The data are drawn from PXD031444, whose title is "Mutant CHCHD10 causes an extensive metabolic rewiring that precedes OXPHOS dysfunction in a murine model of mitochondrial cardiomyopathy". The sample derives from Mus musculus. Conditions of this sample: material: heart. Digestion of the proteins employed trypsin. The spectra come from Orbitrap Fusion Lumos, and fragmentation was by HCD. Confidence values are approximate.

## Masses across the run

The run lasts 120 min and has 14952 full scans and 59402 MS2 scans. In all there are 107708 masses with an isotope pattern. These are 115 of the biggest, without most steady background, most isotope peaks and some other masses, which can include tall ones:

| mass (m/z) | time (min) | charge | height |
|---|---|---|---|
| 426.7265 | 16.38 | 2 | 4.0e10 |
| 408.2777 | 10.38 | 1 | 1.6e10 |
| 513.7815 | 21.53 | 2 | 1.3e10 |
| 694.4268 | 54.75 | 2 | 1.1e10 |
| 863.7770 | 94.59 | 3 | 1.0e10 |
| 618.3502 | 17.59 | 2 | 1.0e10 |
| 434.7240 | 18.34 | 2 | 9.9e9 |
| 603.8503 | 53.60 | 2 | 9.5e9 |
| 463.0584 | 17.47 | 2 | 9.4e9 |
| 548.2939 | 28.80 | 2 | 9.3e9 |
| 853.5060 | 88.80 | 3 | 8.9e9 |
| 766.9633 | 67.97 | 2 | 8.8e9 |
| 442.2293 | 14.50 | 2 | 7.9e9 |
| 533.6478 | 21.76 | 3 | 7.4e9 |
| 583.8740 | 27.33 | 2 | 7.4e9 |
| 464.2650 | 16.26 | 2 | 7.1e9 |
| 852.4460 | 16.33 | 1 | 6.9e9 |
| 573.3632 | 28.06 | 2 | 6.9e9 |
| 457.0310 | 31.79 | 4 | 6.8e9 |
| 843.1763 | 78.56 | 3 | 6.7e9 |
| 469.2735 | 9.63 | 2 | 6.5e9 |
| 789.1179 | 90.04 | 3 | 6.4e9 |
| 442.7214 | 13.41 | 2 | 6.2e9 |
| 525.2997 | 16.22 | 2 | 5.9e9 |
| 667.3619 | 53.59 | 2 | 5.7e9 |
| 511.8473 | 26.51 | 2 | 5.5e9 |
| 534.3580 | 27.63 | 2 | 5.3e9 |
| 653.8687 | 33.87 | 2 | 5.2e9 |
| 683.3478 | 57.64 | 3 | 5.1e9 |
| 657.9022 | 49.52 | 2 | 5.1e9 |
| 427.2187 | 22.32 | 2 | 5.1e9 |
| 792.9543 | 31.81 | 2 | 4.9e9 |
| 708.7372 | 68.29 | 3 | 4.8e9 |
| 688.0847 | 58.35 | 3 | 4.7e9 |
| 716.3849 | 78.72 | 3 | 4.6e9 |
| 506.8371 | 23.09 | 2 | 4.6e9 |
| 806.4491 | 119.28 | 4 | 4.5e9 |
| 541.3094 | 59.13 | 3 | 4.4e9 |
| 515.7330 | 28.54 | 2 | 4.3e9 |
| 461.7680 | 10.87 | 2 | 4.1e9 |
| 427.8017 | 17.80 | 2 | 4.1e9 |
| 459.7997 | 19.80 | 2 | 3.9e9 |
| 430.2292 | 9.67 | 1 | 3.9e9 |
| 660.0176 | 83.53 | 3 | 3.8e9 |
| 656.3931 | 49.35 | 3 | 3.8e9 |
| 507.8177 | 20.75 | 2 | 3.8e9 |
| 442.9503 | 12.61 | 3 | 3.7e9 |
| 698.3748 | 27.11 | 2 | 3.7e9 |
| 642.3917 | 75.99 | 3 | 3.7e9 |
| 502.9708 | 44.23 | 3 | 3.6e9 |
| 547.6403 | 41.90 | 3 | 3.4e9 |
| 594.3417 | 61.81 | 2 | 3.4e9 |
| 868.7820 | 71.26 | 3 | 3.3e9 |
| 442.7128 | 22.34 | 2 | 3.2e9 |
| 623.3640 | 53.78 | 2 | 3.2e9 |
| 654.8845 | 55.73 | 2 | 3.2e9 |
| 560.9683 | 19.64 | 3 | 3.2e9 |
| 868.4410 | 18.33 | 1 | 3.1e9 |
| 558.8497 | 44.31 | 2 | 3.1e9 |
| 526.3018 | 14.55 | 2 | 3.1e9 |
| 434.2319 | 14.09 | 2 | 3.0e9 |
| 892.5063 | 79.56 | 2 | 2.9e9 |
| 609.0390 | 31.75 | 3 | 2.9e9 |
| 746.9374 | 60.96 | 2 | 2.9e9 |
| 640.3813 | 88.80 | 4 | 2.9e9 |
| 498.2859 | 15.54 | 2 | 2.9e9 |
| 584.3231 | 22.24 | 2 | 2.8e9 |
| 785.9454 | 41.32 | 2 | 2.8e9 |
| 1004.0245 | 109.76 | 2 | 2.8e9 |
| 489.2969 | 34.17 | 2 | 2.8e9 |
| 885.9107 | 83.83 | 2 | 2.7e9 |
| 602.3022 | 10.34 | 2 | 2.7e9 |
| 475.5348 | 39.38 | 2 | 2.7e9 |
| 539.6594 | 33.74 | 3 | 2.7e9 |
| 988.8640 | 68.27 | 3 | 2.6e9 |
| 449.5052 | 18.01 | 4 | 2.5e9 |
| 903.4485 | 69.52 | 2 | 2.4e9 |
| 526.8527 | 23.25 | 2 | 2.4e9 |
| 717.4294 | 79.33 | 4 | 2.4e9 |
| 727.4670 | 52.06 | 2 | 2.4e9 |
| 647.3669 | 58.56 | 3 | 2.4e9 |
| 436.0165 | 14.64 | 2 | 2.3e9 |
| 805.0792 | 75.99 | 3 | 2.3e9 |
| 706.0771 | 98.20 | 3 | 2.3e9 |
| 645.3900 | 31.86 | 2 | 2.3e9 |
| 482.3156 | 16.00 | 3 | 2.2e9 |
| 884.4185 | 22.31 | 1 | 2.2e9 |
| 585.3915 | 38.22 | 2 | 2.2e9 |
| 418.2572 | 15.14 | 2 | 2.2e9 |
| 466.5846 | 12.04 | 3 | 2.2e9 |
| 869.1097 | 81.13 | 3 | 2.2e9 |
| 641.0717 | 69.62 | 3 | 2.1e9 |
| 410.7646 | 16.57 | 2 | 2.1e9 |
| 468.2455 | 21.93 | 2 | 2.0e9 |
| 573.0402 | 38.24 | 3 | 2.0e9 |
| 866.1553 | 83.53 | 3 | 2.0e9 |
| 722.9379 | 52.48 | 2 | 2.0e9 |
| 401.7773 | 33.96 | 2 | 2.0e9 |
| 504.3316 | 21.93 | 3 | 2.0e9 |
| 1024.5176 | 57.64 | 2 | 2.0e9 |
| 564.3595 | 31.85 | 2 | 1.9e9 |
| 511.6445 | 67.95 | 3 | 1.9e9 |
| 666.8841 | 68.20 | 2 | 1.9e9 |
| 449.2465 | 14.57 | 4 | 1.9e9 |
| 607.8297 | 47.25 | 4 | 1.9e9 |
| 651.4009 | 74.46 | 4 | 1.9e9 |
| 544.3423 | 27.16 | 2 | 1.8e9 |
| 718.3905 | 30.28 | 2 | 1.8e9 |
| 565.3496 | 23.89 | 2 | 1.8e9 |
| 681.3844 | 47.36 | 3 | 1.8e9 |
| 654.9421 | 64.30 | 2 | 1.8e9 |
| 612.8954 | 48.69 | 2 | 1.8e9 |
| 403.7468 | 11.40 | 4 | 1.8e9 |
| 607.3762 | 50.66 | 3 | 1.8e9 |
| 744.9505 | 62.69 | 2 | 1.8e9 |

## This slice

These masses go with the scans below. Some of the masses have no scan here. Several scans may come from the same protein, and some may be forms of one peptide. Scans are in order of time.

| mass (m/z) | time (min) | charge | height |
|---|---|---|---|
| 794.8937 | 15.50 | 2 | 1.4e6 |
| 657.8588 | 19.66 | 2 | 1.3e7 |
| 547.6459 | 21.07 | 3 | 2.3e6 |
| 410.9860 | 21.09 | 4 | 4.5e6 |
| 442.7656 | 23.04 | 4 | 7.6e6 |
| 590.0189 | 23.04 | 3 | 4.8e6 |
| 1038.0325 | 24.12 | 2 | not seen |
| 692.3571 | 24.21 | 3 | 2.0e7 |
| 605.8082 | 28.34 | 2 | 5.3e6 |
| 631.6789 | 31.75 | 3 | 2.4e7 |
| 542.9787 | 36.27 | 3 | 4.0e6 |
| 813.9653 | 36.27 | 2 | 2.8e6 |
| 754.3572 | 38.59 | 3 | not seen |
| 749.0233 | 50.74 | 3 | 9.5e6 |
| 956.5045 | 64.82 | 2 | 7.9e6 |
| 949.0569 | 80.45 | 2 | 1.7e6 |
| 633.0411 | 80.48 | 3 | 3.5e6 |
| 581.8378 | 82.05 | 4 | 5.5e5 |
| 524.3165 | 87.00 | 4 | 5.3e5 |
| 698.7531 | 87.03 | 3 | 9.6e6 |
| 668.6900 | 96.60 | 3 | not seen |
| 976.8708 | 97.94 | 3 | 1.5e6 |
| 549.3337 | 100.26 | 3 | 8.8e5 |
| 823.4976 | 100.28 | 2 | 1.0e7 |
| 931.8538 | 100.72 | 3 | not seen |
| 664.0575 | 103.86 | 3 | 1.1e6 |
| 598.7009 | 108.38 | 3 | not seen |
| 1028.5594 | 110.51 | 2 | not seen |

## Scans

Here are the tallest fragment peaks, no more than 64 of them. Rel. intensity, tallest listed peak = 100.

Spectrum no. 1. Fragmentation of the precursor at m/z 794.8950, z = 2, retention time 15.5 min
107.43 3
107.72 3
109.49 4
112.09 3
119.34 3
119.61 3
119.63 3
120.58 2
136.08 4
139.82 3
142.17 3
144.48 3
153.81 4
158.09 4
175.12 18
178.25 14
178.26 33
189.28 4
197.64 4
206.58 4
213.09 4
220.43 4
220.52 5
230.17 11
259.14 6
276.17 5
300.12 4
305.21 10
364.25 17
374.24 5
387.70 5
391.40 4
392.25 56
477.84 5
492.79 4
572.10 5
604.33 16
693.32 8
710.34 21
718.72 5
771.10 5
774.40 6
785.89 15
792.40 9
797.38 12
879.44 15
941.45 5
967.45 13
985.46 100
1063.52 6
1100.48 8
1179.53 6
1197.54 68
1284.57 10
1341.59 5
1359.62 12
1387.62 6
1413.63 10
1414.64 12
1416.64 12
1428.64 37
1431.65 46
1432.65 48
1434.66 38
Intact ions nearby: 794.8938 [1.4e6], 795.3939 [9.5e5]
What it could be: {"(+304.21)-SPDSTSPSYSTR": "near certain"}
Source protein: Trafficking protein particle complex subunit 12 (Trappc12, Q8K2L8)
Annotation: imm. R-NH3 = 112.09; imm. Y = 136.08; y1-NH3 = 158.09; y1 = 175.12; internal PD = 213.09; y2-NH3 = 259.14; y2 = 276.17; internal PDS = 300.12; whole tag = 305.21; a1 = 364.25; b1 = 392.25; b3 = 604.33; y6-NH3 = 693.32; y6 = 710.34; b5-H2O = 774.40; p-H2O^2 = 785.89; b5 = 792.40; y7 = 797.38; b6 = 879.44; y9-H2O = 967.45; y9 = 985.46; b8 = 1063.52; y10 = 1100.48; y11-H2O = 1179.53; y11 = 1197.54

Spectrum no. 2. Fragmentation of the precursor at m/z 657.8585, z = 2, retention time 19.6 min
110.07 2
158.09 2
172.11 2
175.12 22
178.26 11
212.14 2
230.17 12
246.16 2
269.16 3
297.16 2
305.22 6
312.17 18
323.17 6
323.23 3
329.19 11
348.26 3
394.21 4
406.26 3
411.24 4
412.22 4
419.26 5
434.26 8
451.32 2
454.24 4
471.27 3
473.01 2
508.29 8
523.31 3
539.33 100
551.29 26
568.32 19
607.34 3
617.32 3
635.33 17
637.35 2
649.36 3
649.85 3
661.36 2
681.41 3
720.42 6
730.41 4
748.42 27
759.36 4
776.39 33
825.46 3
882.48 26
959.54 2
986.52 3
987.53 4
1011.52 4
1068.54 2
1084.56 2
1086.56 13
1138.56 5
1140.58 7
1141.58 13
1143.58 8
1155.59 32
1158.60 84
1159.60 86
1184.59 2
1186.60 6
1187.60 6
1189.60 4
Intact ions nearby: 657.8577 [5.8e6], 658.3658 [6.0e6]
What it could be: {"(+304.21)-NQNDPLPGR": "near certain"}
Source protein: Cold shock domain-containing protein E1 (Csde1, Q91W50)
Annotation: y1-NH3 = 158.09; y1 = 175.12; whole tag = 305.22; y3-NH3 = 312.17; y3 = 329.19; b1 = 419.26; y5 = 539.33; b3 = 661.36; b4-NH3 = 759.36; b4 = 776.39; b6 = 986.52
Probable co-eluting peptide: (+304.21)-EGGSLPPQAR (2+), giving y2 = 246.16; y4 = 471.27; y5 = 568.32; b4 = 635.33; y6 = 681.41; b5 = 748.42; y8 = 825.46; y9 = 882.48

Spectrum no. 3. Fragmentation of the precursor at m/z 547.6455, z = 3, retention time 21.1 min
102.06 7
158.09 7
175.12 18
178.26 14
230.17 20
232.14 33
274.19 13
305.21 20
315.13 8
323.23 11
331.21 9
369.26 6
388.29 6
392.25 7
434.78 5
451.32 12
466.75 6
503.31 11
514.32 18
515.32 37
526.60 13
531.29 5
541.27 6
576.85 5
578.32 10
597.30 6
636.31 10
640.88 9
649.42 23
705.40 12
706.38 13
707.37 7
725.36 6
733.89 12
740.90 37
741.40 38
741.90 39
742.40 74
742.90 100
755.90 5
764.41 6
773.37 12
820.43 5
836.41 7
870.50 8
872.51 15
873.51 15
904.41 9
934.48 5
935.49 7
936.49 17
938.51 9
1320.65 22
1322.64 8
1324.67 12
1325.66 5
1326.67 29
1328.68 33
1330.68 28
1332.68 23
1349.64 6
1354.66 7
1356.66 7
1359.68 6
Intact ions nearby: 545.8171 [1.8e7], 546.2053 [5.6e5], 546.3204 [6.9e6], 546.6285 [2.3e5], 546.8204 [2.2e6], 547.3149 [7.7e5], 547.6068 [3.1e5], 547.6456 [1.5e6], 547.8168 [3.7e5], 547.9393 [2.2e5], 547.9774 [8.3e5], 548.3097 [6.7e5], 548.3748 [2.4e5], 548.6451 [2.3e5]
What it could be: {"(+304.21)-K(+304.21)MHFQEGR": "very likely"}
Source protein: Cdc42-interacting protein 4 (Trip10, Q8CJ53)
Annotation: imm. E = 102.06; y1-NH3 = 158.09; y1 = 175.12; y2 = 232.14; whole tag = 305.21; b1^2 = 369.26; b2^2 = 434.78; b3^2 = 503.31; b4^2 = 576.85; y5 = 636.31; b5^2 = 640.88; b6^2 = 705.40; y6 = 773.37; y7 = 904.41

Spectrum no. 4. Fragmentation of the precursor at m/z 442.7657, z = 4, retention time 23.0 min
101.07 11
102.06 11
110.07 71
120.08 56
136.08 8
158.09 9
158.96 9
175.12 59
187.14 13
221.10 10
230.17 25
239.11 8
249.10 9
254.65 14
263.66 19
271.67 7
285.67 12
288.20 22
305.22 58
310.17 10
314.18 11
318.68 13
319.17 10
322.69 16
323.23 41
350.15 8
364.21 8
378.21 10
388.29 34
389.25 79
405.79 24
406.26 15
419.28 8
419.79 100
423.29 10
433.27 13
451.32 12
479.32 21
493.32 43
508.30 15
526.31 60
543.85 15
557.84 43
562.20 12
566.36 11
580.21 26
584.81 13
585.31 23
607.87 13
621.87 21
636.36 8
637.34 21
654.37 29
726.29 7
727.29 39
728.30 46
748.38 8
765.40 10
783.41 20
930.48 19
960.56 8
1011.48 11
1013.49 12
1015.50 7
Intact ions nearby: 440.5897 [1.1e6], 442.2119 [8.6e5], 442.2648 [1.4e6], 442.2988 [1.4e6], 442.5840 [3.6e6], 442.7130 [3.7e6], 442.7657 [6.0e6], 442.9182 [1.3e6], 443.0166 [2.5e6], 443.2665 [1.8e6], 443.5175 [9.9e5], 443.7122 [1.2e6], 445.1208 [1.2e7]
What it could be: {"(+304.21)-TK(+304.21)FEQHTIR": "near certain"}
Source protein: Mitofusin-1 (Mfn1, Q811U4)
Annotation: imm. Q = 101.07; imm. E = 102.06; imm. H = 110.07; imm. F = 120.08; y1-NH3 = 158.09; y1 = 175.12; internal HT-H2O = 221.10; internal HT = 239.11; y4-H2O^2 = 254.65; y4^2 = 263.66; y2 = 288.20; whole tag = 305.22; y5-H2O^2 = 318.68; y5-NH3^2 = 319.17; y3 = 389.25; b1 = 406.26; b2^2 = 419.79; b3^2 = 493.32; y4-H2O = 508.30; y4 = 526.31; b4^2 = 557.84; b5^2 = 621.87; y5-H2O = 636.36; y5-NH3 = 637.34; y5 = 654.37; y6-H2O = 765.40; y6 = 783.41; y7 = 930.48

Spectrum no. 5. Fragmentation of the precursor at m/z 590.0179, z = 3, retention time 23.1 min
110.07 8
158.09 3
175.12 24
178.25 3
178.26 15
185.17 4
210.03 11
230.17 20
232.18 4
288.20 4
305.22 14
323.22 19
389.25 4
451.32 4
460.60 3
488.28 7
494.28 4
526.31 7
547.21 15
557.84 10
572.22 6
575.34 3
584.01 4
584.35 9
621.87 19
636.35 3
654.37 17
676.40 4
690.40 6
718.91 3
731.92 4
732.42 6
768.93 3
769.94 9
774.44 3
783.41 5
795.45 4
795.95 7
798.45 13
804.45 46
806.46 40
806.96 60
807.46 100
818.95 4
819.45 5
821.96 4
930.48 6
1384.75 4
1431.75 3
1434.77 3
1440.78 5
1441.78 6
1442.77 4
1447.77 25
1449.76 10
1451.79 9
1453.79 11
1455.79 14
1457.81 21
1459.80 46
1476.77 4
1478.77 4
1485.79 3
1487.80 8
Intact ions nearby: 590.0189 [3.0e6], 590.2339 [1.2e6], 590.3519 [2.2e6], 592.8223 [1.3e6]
Same neutral mass as scan 4, at another charge and at about the same time. The peaks in common include scan 4's b5^2, y1, y2, y3, y4, y5, y6 and y7.
What it could be: {"(+304.21)-TK(+304.21)FEQHTIR": "near certain"}
Source protein: Mitofusin-1 (Mfn1, Q811U4)
Annotation: imm. H = 110.07; y1-NH3 = 158.09; y1 = 175.12; y2 = 288.20; whole tag = 305.22; y3 = 389.25; y4 = 526.31; b4^2 = 557.84; p-H2O^3 = 584.01; p-NH3^3 = 584.35; b5^2 = 621.87; y5-H2O = 636.35; y5 = 654.37; b6^2 = 690.40; b7-H2O^2 = 731.92; b7-NH3^2 = 732.42; y6 = 783.41; y7 = 930.48

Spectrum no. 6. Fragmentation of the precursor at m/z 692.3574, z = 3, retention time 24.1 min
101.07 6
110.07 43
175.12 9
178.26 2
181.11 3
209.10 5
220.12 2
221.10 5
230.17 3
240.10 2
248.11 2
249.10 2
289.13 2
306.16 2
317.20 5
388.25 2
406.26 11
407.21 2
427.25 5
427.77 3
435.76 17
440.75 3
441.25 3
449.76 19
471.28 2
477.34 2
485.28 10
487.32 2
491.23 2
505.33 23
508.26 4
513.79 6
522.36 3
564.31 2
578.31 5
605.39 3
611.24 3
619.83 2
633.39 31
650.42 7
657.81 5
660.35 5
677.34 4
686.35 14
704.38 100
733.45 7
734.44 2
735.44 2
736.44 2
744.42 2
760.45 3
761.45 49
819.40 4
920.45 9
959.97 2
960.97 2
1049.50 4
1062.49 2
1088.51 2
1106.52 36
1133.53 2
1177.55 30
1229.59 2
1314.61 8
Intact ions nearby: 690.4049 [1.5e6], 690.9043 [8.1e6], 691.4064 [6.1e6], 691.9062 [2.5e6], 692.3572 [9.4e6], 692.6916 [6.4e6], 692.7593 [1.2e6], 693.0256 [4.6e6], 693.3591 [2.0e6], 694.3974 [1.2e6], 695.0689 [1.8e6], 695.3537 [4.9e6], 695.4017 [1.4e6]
What it could be: {"(+304.21)-TVQQHAGETDPVTTMR": "near certain"}
Source protein: Hydroxyacylglutathione hydrolase, mitochondrial (Hagh, Q99KB8)
Annotation: imm. Q = 101.07; imm. H = 110.07; y1 = 175.12; internal HA-CO = 181.11; internal HA = 209.10; y2-NH3 = 289.13; y2 = 306.16; b1 = 406.26; y3 = 407.21; b5-H2O^2 = 440.75; b5-NH3^2 = 441.25; b5^2 = 449.76; a2 = 477.34; b6^2 = 485.28; b2-H2O = 487.32; y4-NH3 = 491.23; b2 = 505.33; y4 = 508.26; b7^2 = 513.79; b8^2 = 578.31; a3 = 605.39; b9-H2O^2 = 619.83; b3 = 633.39; y12^2 = 657.81; b10-H2O^2 = 677.34; b10^2 = 686.35; y6 = 704.38; a4 = 733.45; b4-NH3 = 744.42; b4 = 761.45; y7 = 819.40; y8 = 920.45; y9 = 1049.50; y10-H2O = 1088.51; y10 = 1106.52; y11 = 1177.55; y12 = 1314.61

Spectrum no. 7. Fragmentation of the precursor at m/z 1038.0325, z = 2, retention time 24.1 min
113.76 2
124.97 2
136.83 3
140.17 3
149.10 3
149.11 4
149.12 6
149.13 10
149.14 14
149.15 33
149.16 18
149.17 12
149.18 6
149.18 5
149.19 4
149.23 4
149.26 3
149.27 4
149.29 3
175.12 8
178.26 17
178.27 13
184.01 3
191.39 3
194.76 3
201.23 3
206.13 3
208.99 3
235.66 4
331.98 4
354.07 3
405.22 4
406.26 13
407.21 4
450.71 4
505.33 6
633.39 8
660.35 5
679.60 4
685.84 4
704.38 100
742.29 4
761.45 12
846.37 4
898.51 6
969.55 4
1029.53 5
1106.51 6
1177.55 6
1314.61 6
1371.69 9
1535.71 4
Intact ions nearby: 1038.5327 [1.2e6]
Same neutral mass as scan 6, at another charge and at about the same time. Recurring here: scan 6's b3, b4, y1, y3, y6, y10, y11 and y12.
What it could be: {"(+304.21)-TVQQHAGETDPVTTMR": "near certain"}
Source protein: Hydroxyacylglutathione hydrolase, mitochondrial (Hagh, Q99KB8)
Annotation: y1 = 175.12; b1 = 406.26; y3 = 407.21; b2 = 505.33; b3 = 633.39; y6 = 704.38; b4 = 761.45; b5 = 898.51; b6 = 969.55; y10 = 1106.51; y11 = 1177.55; y12 = 1314.61; b10 = 1371.69

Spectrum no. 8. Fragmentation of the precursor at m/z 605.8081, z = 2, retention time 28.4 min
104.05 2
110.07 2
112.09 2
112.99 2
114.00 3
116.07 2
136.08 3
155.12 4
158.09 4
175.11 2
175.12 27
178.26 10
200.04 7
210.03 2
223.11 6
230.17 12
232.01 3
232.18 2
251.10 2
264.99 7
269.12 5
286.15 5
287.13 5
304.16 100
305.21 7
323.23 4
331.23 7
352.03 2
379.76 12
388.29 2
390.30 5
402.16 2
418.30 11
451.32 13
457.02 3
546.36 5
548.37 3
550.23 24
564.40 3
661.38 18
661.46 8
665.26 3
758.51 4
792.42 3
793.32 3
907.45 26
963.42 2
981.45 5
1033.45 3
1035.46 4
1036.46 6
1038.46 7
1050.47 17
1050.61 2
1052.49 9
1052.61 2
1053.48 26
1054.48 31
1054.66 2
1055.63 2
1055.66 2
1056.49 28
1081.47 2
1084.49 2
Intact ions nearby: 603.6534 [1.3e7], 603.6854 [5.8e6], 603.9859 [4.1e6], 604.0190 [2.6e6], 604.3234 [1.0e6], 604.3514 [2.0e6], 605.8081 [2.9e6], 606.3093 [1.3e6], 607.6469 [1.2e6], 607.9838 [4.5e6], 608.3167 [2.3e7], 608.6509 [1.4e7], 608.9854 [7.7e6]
What it could be: {"(+304.21)-LQDMDER": "near certain"}
Source protein: Cdc42-interacting protein 4 (Trip10, Q8CJ53)
Annotation: imm. M = 104.05; imm. R-NH3 = 112.09; y1-NH3 = 158.09; y1 = 175.12; y2-H2O = 286.15; y2-NH3 = 287.13; y2 = 304.16; whole tag = 305.21; a1 = 390.30; y3-NH3 = 402.16; b1 = 418.30; b2 = 546.36; y4 = 550.23; b3 = 661.38; y5 = 665.26; b4 = 792.42; y6 = 793.32; b5 = 907.45

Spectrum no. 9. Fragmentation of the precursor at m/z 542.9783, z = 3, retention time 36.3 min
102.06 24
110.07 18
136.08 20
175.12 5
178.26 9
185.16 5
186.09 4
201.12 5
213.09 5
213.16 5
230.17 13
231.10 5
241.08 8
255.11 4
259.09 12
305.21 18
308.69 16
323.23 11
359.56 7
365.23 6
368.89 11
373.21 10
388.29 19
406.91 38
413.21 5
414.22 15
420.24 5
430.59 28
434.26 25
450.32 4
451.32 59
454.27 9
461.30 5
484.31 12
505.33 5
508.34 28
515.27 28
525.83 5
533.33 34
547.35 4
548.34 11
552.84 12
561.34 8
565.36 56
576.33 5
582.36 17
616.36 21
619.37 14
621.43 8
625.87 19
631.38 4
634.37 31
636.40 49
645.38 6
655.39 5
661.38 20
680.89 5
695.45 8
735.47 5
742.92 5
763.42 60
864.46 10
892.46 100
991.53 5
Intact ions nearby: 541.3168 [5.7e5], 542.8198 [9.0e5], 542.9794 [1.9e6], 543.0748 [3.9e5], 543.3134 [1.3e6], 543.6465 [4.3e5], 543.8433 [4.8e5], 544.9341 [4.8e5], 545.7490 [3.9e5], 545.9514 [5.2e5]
What it could be: {"(+304.21)-EVTEEVANK(+304.21)": "near certain"}
Source protein: Mitofusin-1 (Mfn1, Q811U4)
Annotation: imm. E = 102.06; internal AN = 186.09; internal VT = 201.12; internal TE-H2O = 213.09; internal TE = 231.10; internal EE-H2O = 241.08; internal EE = 259.09; whole tag = 305.21; b1 = 434.26; y1 = 451.32; a2 = 505.33; b2 = 533.33; y2-H2O = 547.35; y2-NH3 = 548.34; y2 = 565.36; b3-H2O = 616.36; y3-NH3 = 619.37; b3 = 634.37; y3 = 636.40; y4 = 735.47; b4 = 763.42; a5 = 864.46; b5 = 892.46; b6 = 991.53

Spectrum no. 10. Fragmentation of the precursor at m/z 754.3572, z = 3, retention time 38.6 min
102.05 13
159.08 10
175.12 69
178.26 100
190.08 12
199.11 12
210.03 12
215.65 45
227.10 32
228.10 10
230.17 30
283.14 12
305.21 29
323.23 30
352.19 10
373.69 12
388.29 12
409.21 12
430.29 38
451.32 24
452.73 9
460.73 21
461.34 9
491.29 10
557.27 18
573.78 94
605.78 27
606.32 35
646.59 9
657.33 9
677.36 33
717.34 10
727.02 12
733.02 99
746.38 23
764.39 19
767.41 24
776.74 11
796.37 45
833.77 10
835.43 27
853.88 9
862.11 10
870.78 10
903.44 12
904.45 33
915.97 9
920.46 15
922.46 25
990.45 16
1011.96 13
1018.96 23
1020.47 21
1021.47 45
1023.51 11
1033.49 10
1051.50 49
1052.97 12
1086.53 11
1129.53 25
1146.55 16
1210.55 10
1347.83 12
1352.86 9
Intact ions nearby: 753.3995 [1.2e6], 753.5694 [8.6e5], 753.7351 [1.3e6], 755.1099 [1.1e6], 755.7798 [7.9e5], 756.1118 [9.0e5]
What it could be: {"(+304.21)-WDASASEPEYM(+15.99)EDVRR": "near certain"}
Source protein: Mitofusin-1 (Mfn1, Q811U4)
Annotation: imm. E = 102.05; y1 = 175.12; y3^2 = 215.65; whole tag = 305.21; y3 = 430.29; b1 = 491.29; y9-CH4SO^2 = 573.78; y9^2 = 605.78; b2 = 606.32; y5-NH3 = 657.33; b3 = 677.36; p-CH4SO^3 = 733.02; b4-H2O = 746.38; b4 = 764.39; b5 = 835.43; b6-H2O = 904.45; y7-CH4SO = 920.46; b6 = 922.46; a7 = 1023.51; b7-H2O = 1033.49; b7 = 1051.50; y9-CH4SO = 1146.55; y9 = 1210.55

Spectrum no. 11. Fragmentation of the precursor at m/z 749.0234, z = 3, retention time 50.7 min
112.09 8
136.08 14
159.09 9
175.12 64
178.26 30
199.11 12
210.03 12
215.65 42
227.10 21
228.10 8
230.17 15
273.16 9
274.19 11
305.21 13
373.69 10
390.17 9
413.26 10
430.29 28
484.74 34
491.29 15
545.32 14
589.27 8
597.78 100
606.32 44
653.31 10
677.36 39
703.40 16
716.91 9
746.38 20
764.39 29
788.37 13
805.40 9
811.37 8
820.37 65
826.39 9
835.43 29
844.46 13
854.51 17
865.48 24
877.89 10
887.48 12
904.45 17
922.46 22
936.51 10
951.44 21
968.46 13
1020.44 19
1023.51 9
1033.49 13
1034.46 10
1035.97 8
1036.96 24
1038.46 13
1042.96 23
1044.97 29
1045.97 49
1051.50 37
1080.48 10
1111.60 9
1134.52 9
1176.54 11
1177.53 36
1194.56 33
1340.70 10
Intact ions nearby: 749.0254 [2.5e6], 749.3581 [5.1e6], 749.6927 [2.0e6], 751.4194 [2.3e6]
Relative to scan 10, the neutral mass is about 16.00 Da lighter. Shared peaks include scan 10's b3, b4, b5, b6, b7, y1, y3 and y3^2. Shifted by that mass, divided by the ion's charge: that scan's y9 to 1194.56, y9^2 to 597.78.
What it could be: {"(+304.21)-WDASASEPEYMEDVRR": "near certain"}
Source protein: Mitofusin-1 (Mfn1, Q811U4)
Annotation: imm. R-NH3 = 112.09; imm. Y = 136.08; imm. W = 159.09; y1 = 175.12; internal EP-CO = 199.11; y3^2 = 215.65; internal EP = 227.10; y4^2 = 273.16; whole tag = 305.21; internal PEY = 390.17; y3-NH3 = 413.26; y3 = 430.29; y7^2 = 484.74; b1 = 491.29; y4 = 545.32; y9-NH3^2 = 589.27; y9^2 = 597.78; b2 = 606.32; b3 = 677.36; b4-H2O = 746.38; b4 = 764.39; y6-NH3 = 788.37; y6 = 805.40; y14-H2O^2 = 811.37; y14^2 = 820.37; b5 = 835.43; y15^2 = 877.89; b6-H2O = 904.45; b6 = 922.46; y7-NH3 = 951.44; y7 = 968.46; a7 = 1023.51; b7-H2O = 1033.49; b15^2 = 1035.97; b7 = 1051.50; y8-NH3 = 1080.48; y9-H2O = 1176.54; y9-NH3 = 1177.53; y9 = 1194.56

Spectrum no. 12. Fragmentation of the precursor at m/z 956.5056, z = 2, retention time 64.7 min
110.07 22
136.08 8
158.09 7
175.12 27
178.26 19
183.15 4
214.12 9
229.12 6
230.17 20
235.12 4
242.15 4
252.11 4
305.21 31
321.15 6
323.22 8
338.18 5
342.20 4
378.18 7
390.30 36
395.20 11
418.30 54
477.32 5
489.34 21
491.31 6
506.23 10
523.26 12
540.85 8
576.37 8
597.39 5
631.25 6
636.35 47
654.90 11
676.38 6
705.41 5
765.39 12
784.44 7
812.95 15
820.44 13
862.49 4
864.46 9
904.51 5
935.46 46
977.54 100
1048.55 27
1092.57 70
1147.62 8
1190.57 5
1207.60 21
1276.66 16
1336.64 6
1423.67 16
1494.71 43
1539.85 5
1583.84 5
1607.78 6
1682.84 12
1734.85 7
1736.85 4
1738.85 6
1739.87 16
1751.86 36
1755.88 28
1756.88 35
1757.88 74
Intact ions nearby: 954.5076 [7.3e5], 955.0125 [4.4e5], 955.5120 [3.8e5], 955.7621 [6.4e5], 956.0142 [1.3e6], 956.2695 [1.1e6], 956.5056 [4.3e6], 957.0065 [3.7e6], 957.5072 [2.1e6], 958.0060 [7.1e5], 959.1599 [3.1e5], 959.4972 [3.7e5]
What it could be: {"(+304.21)-IASEDDLVEIQGYR": "near certain"}
Source protein: Mitofusin-1 (Mfn1, Q811U4)
Annotation: imm. Y = 136.08; y1-NH3 = 158.09; y1 = 175.12; internal DL = 229.12; internal IQ = 242.15; whole tag = 305.21; y2-NH3 = 321.15; y2 = 338.18; internal LVE = 342.20; y3-NH3 = 378.18; a1 = 390.30; y3 = 395.20; b1 = 418.30; b2 = 489.34; y4-NH3 = 506.23; y4 = 523.26; b3 = 576.37; y5 = 636.35; b4 = 705.41; y6 = 765.39; b5 = 820.44; y7 = 864.46; b6 = 935.46; y8 = 977.54; b7 = 1048.55; y9 = 1092.57; b8 = 1147.62; y10-NH3 = 1190.57; y10 = 1207.60; b9 = 1276.66; y11 = 1336.64; y12 = 1423.67; y13 = 1494.71

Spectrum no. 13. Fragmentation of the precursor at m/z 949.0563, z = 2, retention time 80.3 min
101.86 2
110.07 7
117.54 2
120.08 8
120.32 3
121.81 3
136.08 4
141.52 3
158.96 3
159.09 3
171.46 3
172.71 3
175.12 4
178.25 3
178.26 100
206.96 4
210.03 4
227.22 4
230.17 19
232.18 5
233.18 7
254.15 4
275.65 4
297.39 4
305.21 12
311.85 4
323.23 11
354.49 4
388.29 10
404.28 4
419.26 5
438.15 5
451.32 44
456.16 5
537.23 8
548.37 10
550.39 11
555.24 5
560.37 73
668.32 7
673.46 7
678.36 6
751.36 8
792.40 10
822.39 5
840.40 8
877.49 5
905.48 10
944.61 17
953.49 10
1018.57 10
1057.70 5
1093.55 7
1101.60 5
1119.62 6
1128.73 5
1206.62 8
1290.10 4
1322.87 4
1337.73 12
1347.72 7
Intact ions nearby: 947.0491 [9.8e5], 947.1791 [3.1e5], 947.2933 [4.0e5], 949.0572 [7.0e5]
What it could be: {"(+304.21)-NQMNLLTLDVK(+304.21)": "near certain"}
Source protein: Mitofusin-1 (Mfn1, Q811U4)
Annotation: whole tag = 305.21; b1 = 419.26; y1 = 451.32; y2 = 550.39; b3 = 678.36; b4 = 792.40; a5 = 877.49; b5 = 905.48; b6 = 1018.57; b7-H2O = 1101.60; b7 = 1119.62; b9 = 1347.72

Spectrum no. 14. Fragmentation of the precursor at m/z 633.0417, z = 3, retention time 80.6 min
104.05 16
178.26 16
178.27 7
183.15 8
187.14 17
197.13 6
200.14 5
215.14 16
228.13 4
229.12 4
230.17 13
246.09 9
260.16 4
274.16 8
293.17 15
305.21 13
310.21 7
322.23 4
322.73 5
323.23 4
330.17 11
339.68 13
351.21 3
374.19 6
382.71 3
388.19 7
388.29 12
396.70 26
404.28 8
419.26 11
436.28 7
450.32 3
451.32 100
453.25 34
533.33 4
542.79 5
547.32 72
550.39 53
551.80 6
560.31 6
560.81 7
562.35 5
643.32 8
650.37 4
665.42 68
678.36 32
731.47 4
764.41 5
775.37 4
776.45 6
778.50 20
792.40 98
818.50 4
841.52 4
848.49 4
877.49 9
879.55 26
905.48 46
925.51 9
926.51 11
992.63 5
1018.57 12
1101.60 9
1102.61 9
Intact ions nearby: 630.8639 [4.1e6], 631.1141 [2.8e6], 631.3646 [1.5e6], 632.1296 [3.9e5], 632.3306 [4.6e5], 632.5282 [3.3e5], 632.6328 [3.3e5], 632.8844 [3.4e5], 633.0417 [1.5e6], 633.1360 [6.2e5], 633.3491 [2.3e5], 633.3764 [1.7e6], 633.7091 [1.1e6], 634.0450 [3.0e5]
The same neutral mass as scan 13, at another charge and at about the same time. Recurring here: scan 13's b1, b3, b4, b5, b6, y1 and y2.
What it could be: {"(+304.21)-NQMNLLTLDVK(+304.21)": "near certain"}
Source protein: Mitofusin-1 (Mfn1, Q811U4)
Annotation: imm. M = 104.05; internal LT-CO = 187.14; internal LT-H2O = 197.13; internal NL-CO = 200.14; internal LT = 215.14; internal NL = 228.13; internal LD = 229.12; internal MN = 246.09; whole tag = 305.21; internal TLD = 330.17; b1 = 419.26; y1 = 451.32; b2 = 547.32; y2 = 550.39; a3 = 650.37; y3 = 665.42; b3 = 678.36; a4 = 764.41; b4-NH3 = 775.37; y4 = 778.50; b4 = 792.40; a5 = 877.49; y5 = 879.55; b5 = 905.48; y6 = 992.63; b6 = 1018.57; b7-H2O = 1101.60; b7-H2O+i = 1102.61

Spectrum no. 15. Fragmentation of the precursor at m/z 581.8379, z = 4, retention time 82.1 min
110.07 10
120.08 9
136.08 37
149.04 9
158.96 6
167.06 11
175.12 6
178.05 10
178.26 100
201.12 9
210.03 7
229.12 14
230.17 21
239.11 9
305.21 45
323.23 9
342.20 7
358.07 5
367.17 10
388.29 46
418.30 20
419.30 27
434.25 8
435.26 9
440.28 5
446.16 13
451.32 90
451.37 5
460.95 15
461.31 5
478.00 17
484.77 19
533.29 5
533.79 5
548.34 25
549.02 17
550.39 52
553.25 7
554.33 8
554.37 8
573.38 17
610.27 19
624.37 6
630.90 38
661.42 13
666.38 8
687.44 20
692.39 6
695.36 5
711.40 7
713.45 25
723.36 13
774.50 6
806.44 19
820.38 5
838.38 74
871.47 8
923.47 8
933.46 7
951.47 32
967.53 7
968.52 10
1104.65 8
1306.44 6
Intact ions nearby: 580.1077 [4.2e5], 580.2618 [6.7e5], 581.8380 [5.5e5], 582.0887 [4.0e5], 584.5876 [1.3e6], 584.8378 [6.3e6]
What it could be: {"HTQWGLDLLDK(+304.21)YVK(+304.21)": "near certain"}
Source protein: Cdc42-interacting protein 4 (Trip10, Q8CJ53)
Annotation: imm. H = 110.07; imm. Y = 136.08; internal LD-CO = 201.12; internal LD = 229.12; b2 = 239.11; whole tag = 305.21; internal LDL = 342.20; b3 = 367.17; y1 = 451.32; internal DK(+304.21) = 548.34; y2 = 550.39; b4 = 553.25; y4^2 = 573.38; b5 = 610.27; y5^2 = 630.90; internal LDK(+304.21) = 661.42; y6^2 = 687.44; a6 = 695.36; internal DK(+304.21)Y = 711.40; y3 = 713.45; b6 = 723.36; internal LLDK(+304.21) = 774.50; b11^2 = 806.44; b7-H2O = 820.38; b7 = 838.38; a8 = 923.47; b8-H2O = 933.46; b8 = 951.47

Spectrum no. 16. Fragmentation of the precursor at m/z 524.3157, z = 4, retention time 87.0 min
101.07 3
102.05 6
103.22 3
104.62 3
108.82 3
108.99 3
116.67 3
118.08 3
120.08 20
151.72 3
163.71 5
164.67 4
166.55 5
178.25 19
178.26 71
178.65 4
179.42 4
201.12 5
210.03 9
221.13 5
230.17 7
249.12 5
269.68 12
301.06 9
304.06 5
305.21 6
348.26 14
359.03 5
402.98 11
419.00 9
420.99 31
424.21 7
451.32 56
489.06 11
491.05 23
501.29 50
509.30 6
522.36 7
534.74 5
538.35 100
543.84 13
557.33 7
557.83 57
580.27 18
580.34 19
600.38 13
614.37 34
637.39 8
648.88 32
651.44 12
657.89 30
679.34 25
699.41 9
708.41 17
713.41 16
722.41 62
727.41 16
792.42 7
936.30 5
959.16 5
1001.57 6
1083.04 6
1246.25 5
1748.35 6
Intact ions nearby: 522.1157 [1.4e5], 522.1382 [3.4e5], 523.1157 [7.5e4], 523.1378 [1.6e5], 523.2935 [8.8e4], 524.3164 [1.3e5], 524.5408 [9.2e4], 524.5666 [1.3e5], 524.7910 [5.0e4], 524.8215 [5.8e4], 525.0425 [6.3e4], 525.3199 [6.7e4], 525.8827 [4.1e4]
What it could be: {"(+304.21)-SGRDPLAILSEISK(+304.21)": "near certain"}
Source protein: Cdc42-interacting protein 4 (Trip10, Q8CJ53)
Annotation: imm. E = 102.05; internal LS = 201.12; y2^2 = 269.68; whole tag = 305.21; y1 = 451.32; b7^2 = 501.29; y2 = 538.35; b8^2 = 557.83; b9^2 = 614.37; b10-H2O^2 = 648.88; y3 = 651.44; b10^2 = 657.89; b11-H2O^2 = 713.41; b11^2 = 722.41; b7 = 1001.57

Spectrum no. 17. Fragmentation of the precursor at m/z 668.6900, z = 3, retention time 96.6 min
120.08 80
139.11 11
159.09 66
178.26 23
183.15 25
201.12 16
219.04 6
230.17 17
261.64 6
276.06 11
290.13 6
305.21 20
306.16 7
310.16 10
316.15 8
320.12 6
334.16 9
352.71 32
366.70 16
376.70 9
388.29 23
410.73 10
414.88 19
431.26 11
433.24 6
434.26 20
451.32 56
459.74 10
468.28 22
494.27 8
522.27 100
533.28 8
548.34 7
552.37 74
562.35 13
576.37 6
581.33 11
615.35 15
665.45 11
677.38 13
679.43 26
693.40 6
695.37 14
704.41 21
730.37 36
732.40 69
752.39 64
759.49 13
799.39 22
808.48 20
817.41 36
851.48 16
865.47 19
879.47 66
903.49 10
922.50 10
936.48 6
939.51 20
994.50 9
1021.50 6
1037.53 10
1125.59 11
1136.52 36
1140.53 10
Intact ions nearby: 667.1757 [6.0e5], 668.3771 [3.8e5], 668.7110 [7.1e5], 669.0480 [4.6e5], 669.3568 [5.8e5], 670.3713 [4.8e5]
What it could be: {"(+304.21)-GC(+57.02)PIFWMEK(+304.21)DI": "near certain"}
Source protein: N-alpha-acetyltransferase 80 (Naa80, Q9R123)
Annotation: imm. F = 120.08; imm. W = 159.09; whole tag = 305.21; a2 = 494.27; b2 = 522.27; internal EK(+304.21)D = 677.38; y3 = 679.43; internal MEK(+304.21) = 693.40; a4 = 704.41; b4 = 732.40; a5 = 851.48; b5 = 879.47; y5 = 939.51; y6 = 1125.59

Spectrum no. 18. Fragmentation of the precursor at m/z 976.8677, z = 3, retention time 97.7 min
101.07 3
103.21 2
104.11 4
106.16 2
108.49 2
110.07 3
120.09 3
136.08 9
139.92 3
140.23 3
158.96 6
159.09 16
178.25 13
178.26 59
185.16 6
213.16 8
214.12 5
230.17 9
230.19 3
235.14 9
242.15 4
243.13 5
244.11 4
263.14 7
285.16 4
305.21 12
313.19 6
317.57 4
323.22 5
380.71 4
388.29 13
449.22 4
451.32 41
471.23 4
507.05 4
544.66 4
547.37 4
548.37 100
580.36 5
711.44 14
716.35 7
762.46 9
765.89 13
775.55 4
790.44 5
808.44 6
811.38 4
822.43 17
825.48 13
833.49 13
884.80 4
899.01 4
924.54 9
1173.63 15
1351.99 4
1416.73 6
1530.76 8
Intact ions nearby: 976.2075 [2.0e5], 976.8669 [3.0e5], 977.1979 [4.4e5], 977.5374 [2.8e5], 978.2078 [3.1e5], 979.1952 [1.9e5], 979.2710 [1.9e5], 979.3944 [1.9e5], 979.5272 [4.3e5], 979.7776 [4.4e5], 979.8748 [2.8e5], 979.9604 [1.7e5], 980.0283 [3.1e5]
What it could be: {"LVEGILHAPDAGWGNLVYVVNYPK(+304.21)": "near certain"}
Source protein: TAR DNA-binding protein 43 (Tardbp, Q921F2)
Annotation: imm. H = 110.07; imm. Y = 136.08; imm. W = 159.09; a2 = 185.16; b2 = 213.16; internal VN = 214.12; internal VY-CO = 235.14; internal GW = 244.11; internal VY = 263.14; internal GNL = 285.16; whole tag = 305.21; internal VVN = 313.19; y1 = 451.32; internal WGNL = 471.23; y2 = 548.37; y3 = 711.44; b7 = 762.46; b15^2 = 765.89; b16^2 = 822.43; y4 = 825.48; b8 = 833.49; y5 = 924.54; b12 = 1173.63; b14 = 1416.73; b15 = 1530.76

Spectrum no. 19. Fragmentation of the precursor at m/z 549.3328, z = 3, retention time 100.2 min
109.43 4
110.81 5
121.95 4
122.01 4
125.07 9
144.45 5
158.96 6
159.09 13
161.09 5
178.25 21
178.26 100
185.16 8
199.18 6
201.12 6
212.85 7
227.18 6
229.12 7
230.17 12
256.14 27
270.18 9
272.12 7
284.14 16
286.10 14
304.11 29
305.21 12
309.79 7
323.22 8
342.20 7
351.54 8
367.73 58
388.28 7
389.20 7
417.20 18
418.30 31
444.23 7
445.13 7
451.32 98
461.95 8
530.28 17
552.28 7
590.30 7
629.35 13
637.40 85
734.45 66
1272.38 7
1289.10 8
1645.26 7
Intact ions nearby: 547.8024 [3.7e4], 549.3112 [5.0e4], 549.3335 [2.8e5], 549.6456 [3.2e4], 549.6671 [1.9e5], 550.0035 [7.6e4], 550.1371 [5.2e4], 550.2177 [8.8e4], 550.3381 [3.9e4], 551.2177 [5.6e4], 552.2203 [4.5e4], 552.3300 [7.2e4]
What it could be: {"TSDLIVLGLPWK(+304.21)": "near certain"}
Source protein: TAR DNA-binding protein 43 (Tardbp, Q921F2)
Annotation: imm. W = 159.09; a2 = 161.09; internal LI-CO = 199.18; internal DL-CO = 201.12; internal LI = 227.18; internal DL = 229.12; internal PW-CO = 256.14; internal VLG = 270.18; internal PW = 284.14; b3-H2O = 286.10; b3 = 304.11; whole tag = 305.21; internal DLI = 342.20; y3^2 = 367.73; a4 = 389.20; b4 = 417.20; y1 = 451.32; b5 = 530.28; b6 = 629.35; y2 = 637.40; y3 = 734.45

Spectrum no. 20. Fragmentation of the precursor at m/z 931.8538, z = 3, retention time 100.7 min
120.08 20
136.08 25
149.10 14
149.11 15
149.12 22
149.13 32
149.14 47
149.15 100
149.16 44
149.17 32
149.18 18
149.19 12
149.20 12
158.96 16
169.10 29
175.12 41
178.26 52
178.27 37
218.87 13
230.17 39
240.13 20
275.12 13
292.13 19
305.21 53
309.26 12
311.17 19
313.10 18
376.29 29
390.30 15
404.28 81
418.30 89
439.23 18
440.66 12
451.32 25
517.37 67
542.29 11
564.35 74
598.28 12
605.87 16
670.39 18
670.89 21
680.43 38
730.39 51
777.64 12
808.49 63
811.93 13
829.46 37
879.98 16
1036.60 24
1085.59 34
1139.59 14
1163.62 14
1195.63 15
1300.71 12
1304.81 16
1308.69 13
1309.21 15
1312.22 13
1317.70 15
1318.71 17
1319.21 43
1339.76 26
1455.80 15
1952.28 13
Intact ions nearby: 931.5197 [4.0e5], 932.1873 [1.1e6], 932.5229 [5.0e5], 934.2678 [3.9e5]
What it could be: {"(+304.21)-VLYQVEGFVDK(+304.21)NNDLLYR": "near certain"}
Source protein: Unconventional myosin-Ib (Myo1b, P46735)
Annotation: imm. F = 120.08; imm. Y = 136.08; y1 = 175.12; whole tag = 305.21; a1 = 376.29; b1 = 404.28; b2 = 517.37; y4 = 564.35; y8^2 = 670.39; y8^2+i = 670.89; b3 = 680.43; b4 = 808.49; b6 = 1036.60; y17^2 = 1195.63; b9 = 1339.76

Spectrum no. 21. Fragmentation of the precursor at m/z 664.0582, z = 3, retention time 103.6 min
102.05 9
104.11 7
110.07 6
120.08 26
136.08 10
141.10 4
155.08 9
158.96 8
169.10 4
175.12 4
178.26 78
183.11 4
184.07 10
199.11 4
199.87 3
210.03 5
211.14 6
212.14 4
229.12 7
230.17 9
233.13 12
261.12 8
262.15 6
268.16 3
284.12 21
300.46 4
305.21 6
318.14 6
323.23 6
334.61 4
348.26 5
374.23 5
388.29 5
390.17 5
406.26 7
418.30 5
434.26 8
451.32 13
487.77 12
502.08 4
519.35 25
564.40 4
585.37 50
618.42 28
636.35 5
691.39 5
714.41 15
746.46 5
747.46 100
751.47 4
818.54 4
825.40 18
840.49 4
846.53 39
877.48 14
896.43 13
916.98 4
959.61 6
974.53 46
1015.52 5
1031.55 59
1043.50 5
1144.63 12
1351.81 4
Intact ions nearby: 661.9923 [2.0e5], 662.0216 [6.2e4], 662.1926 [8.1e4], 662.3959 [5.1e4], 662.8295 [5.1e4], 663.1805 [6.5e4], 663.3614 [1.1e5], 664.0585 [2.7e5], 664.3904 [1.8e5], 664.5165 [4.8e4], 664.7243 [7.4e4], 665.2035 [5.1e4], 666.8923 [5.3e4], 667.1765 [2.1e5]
What it could be: {"(+304.21)-TLVEVLGPYEPLLSR": "near certain"}
Source protein: Reticulophagy regulator 3 (Retreg3, Q9CQV4)
Annotation: imm. E = 102.05; imm. Y = 136.08; internal GP = 155.08; y1 = 175.12; internal PL = 211.14; internal VE = 229.12; internal PY-CO = 233.13; internal PY = 261.12; y2 = 262.15; internal LGP = 268.16; whole tag = 305.21; internal GPY = 318.14; internal PYE = 390.17; b1 = 406.26; y8^2 = 487.77; b2 = 519.35; y5 = 585.37; b3 = 618.42; y6 = 714.41; b4 = 747.46; a5 = 818.54; b5 = 846.53; y7 = 877.48; b6 = 959.61; y8 = 974.53; y9 = 1031.55; y10 = 1144.63

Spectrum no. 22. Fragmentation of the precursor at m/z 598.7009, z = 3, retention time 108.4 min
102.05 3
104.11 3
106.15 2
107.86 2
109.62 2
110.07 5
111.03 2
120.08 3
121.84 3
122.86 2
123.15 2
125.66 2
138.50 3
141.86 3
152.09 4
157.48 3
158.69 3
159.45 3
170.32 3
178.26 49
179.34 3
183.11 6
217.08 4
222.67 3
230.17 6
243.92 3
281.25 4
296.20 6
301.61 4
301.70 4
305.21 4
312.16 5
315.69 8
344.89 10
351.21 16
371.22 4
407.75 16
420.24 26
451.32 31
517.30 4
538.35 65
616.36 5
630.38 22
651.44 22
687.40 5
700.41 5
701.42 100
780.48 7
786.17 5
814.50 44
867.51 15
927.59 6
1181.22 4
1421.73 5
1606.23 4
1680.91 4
Against scan 16, the neutral mass is about 300.15 Da lighter. Shared peaks include scan 16's y1, y2 and y3. Shifted by that mass: that scan's b7 to 701.42 (b4 here).
What it could be: {"(+304.21)-DPLAILSEISK(+304.21)": "near certain"}
Source protein: Cdc42-interacting protein 4 (Trip10, Q8CJ53)
Annotation: imm. E = 102.05; internal SE = 217.08; whole tag = 305.21; b1 = 420.24; y1 = 451.32; b2 = 517.30; y2 = 538.35; b3 = 630.38; y3 = 651.44; b4 = 701.42; y4 = 780.48; b5 = 814.50; y5 = 867.51; b6 = 927.59

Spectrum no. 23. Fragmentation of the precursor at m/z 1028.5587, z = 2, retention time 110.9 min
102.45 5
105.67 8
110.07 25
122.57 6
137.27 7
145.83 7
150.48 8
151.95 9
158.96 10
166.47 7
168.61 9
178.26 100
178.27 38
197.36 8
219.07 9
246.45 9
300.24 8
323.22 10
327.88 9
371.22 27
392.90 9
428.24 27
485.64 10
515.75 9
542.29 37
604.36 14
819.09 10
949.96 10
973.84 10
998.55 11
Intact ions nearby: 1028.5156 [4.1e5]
What it could be: none found

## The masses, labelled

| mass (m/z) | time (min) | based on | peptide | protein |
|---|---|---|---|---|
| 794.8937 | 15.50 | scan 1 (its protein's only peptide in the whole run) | (+304.21)-SPDSTSPSYSTR | Trappc12 (rests on one peptide) |
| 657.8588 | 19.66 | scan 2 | (+304.21)-NQNDPLPGR | Csde1 |
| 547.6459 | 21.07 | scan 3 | (+304.21)-K(+304.21)MHFQEGR | Trip10 |
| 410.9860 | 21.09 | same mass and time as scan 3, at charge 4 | (+304.21)-K(+304.21)MHFQEGR | Trip10 |
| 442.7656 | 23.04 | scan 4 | (+304.21)-TK(+304.21)FEQHTIR | Mfn1 |
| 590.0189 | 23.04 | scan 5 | (+304.21)-TK(+304.21)FEQHTIR | Mfn1 |
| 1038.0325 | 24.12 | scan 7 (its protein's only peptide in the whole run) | (+304.21)-TVQQHAGETDPVTTMR | Hagh (rests on one peptide) |
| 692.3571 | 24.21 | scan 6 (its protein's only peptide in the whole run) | (+304.21)-TVQQHAGETDPVTTMR | Hagh (rests on one peptide) |
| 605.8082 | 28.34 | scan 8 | (+304.21)-LQDMDER | Trip10 |
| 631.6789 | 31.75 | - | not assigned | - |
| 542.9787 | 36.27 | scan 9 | (+304.21)-EVTEEVANK(+304.21) | Mfn1 |
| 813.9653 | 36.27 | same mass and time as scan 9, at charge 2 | (+304.21)-EVTEEVANK(+304.21) | Mfn1 |
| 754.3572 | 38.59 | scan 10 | (+304.21)-WDASASEPEYM(+15.99)EDVRR | Mfn1 |
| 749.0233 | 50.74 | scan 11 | (+304.21)-WDASASEPEYMEDVRR | Mfn1 |
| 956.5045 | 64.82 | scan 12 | (+304.21)-IASEDDLVEIQGYR | Mfn1 |
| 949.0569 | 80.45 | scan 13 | (+304.21)-NQMNLLTLDVK(+304.21) | Mfn1 |
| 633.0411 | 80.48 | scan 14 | (+304.21)-NQMNLLTLDVK(+304.21) | Mfn1 |
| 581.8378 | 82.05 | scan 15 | HTQWGLDLLDK(+304.21)YVK(+304.21) | Trip10 |
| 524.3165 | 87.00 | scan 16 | (+304.21)-SGRDPLAILSEISK(+304.21) | Trip10 |
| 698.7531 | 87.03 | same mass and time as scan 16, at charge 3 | (+304.21)-SGRDPLAILSEISK(+304.21) | Trip10 |
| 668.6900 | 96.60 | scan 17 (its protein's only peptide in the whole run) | (+304.21)-GC(+57.02)PIFWMEK(+304.21)DI | Naa80 (rests on one peptide) |
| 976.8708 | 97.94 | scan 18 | LVEGILHAPDAGWGNLVYVVNYPK(+304.21) | Tardbp |
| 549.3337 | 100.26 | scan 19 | TSDLIVLGLPWK(+304.21) | Tardbp |
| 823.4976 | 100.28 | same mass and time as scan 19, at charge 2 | TSDLIVLGLPWK(+304.21) | Tardbp |
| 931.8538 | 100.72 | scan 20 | (+304.21)-VLYQVEGFVDK(+304.21)NNDLLYR | Myo1b |
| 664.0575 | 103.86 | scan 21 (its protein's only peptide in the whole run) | (+304.21)-TLVEVLGPYEPLLSR | Retreg3 (rests on one peptide) |
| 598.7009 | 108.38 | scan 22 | (+304.21)-DPLAILSEISK(+304.21) | Trip10 |
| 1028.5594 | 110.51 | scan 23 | not assigned | - |

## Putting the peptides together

- Scans 3, 8, 15, 16 and 22: 5 peptides of Cdc42-interacting protein 4 (Trip10, Q8CJ53). These scans cover residues 17-30, 114-121, 216-222 and 354-367 of its 603 residues.
- Scans 4, 5, 9, 10, 11, 12, 13 and 14: 5 peptides of Mitofusin-1 (Mfn1, Q811U4). These scans cover residues 48-61, 239-254, 335-343, 385-395 and 400-408 of its 741 residues.
- Scans 18 and 19: 2 peptides of TAR DNA-binding protein 43 (Tardbp, Q921F2). These scans cover residues 56-79 and 103-114 of its 414 residues.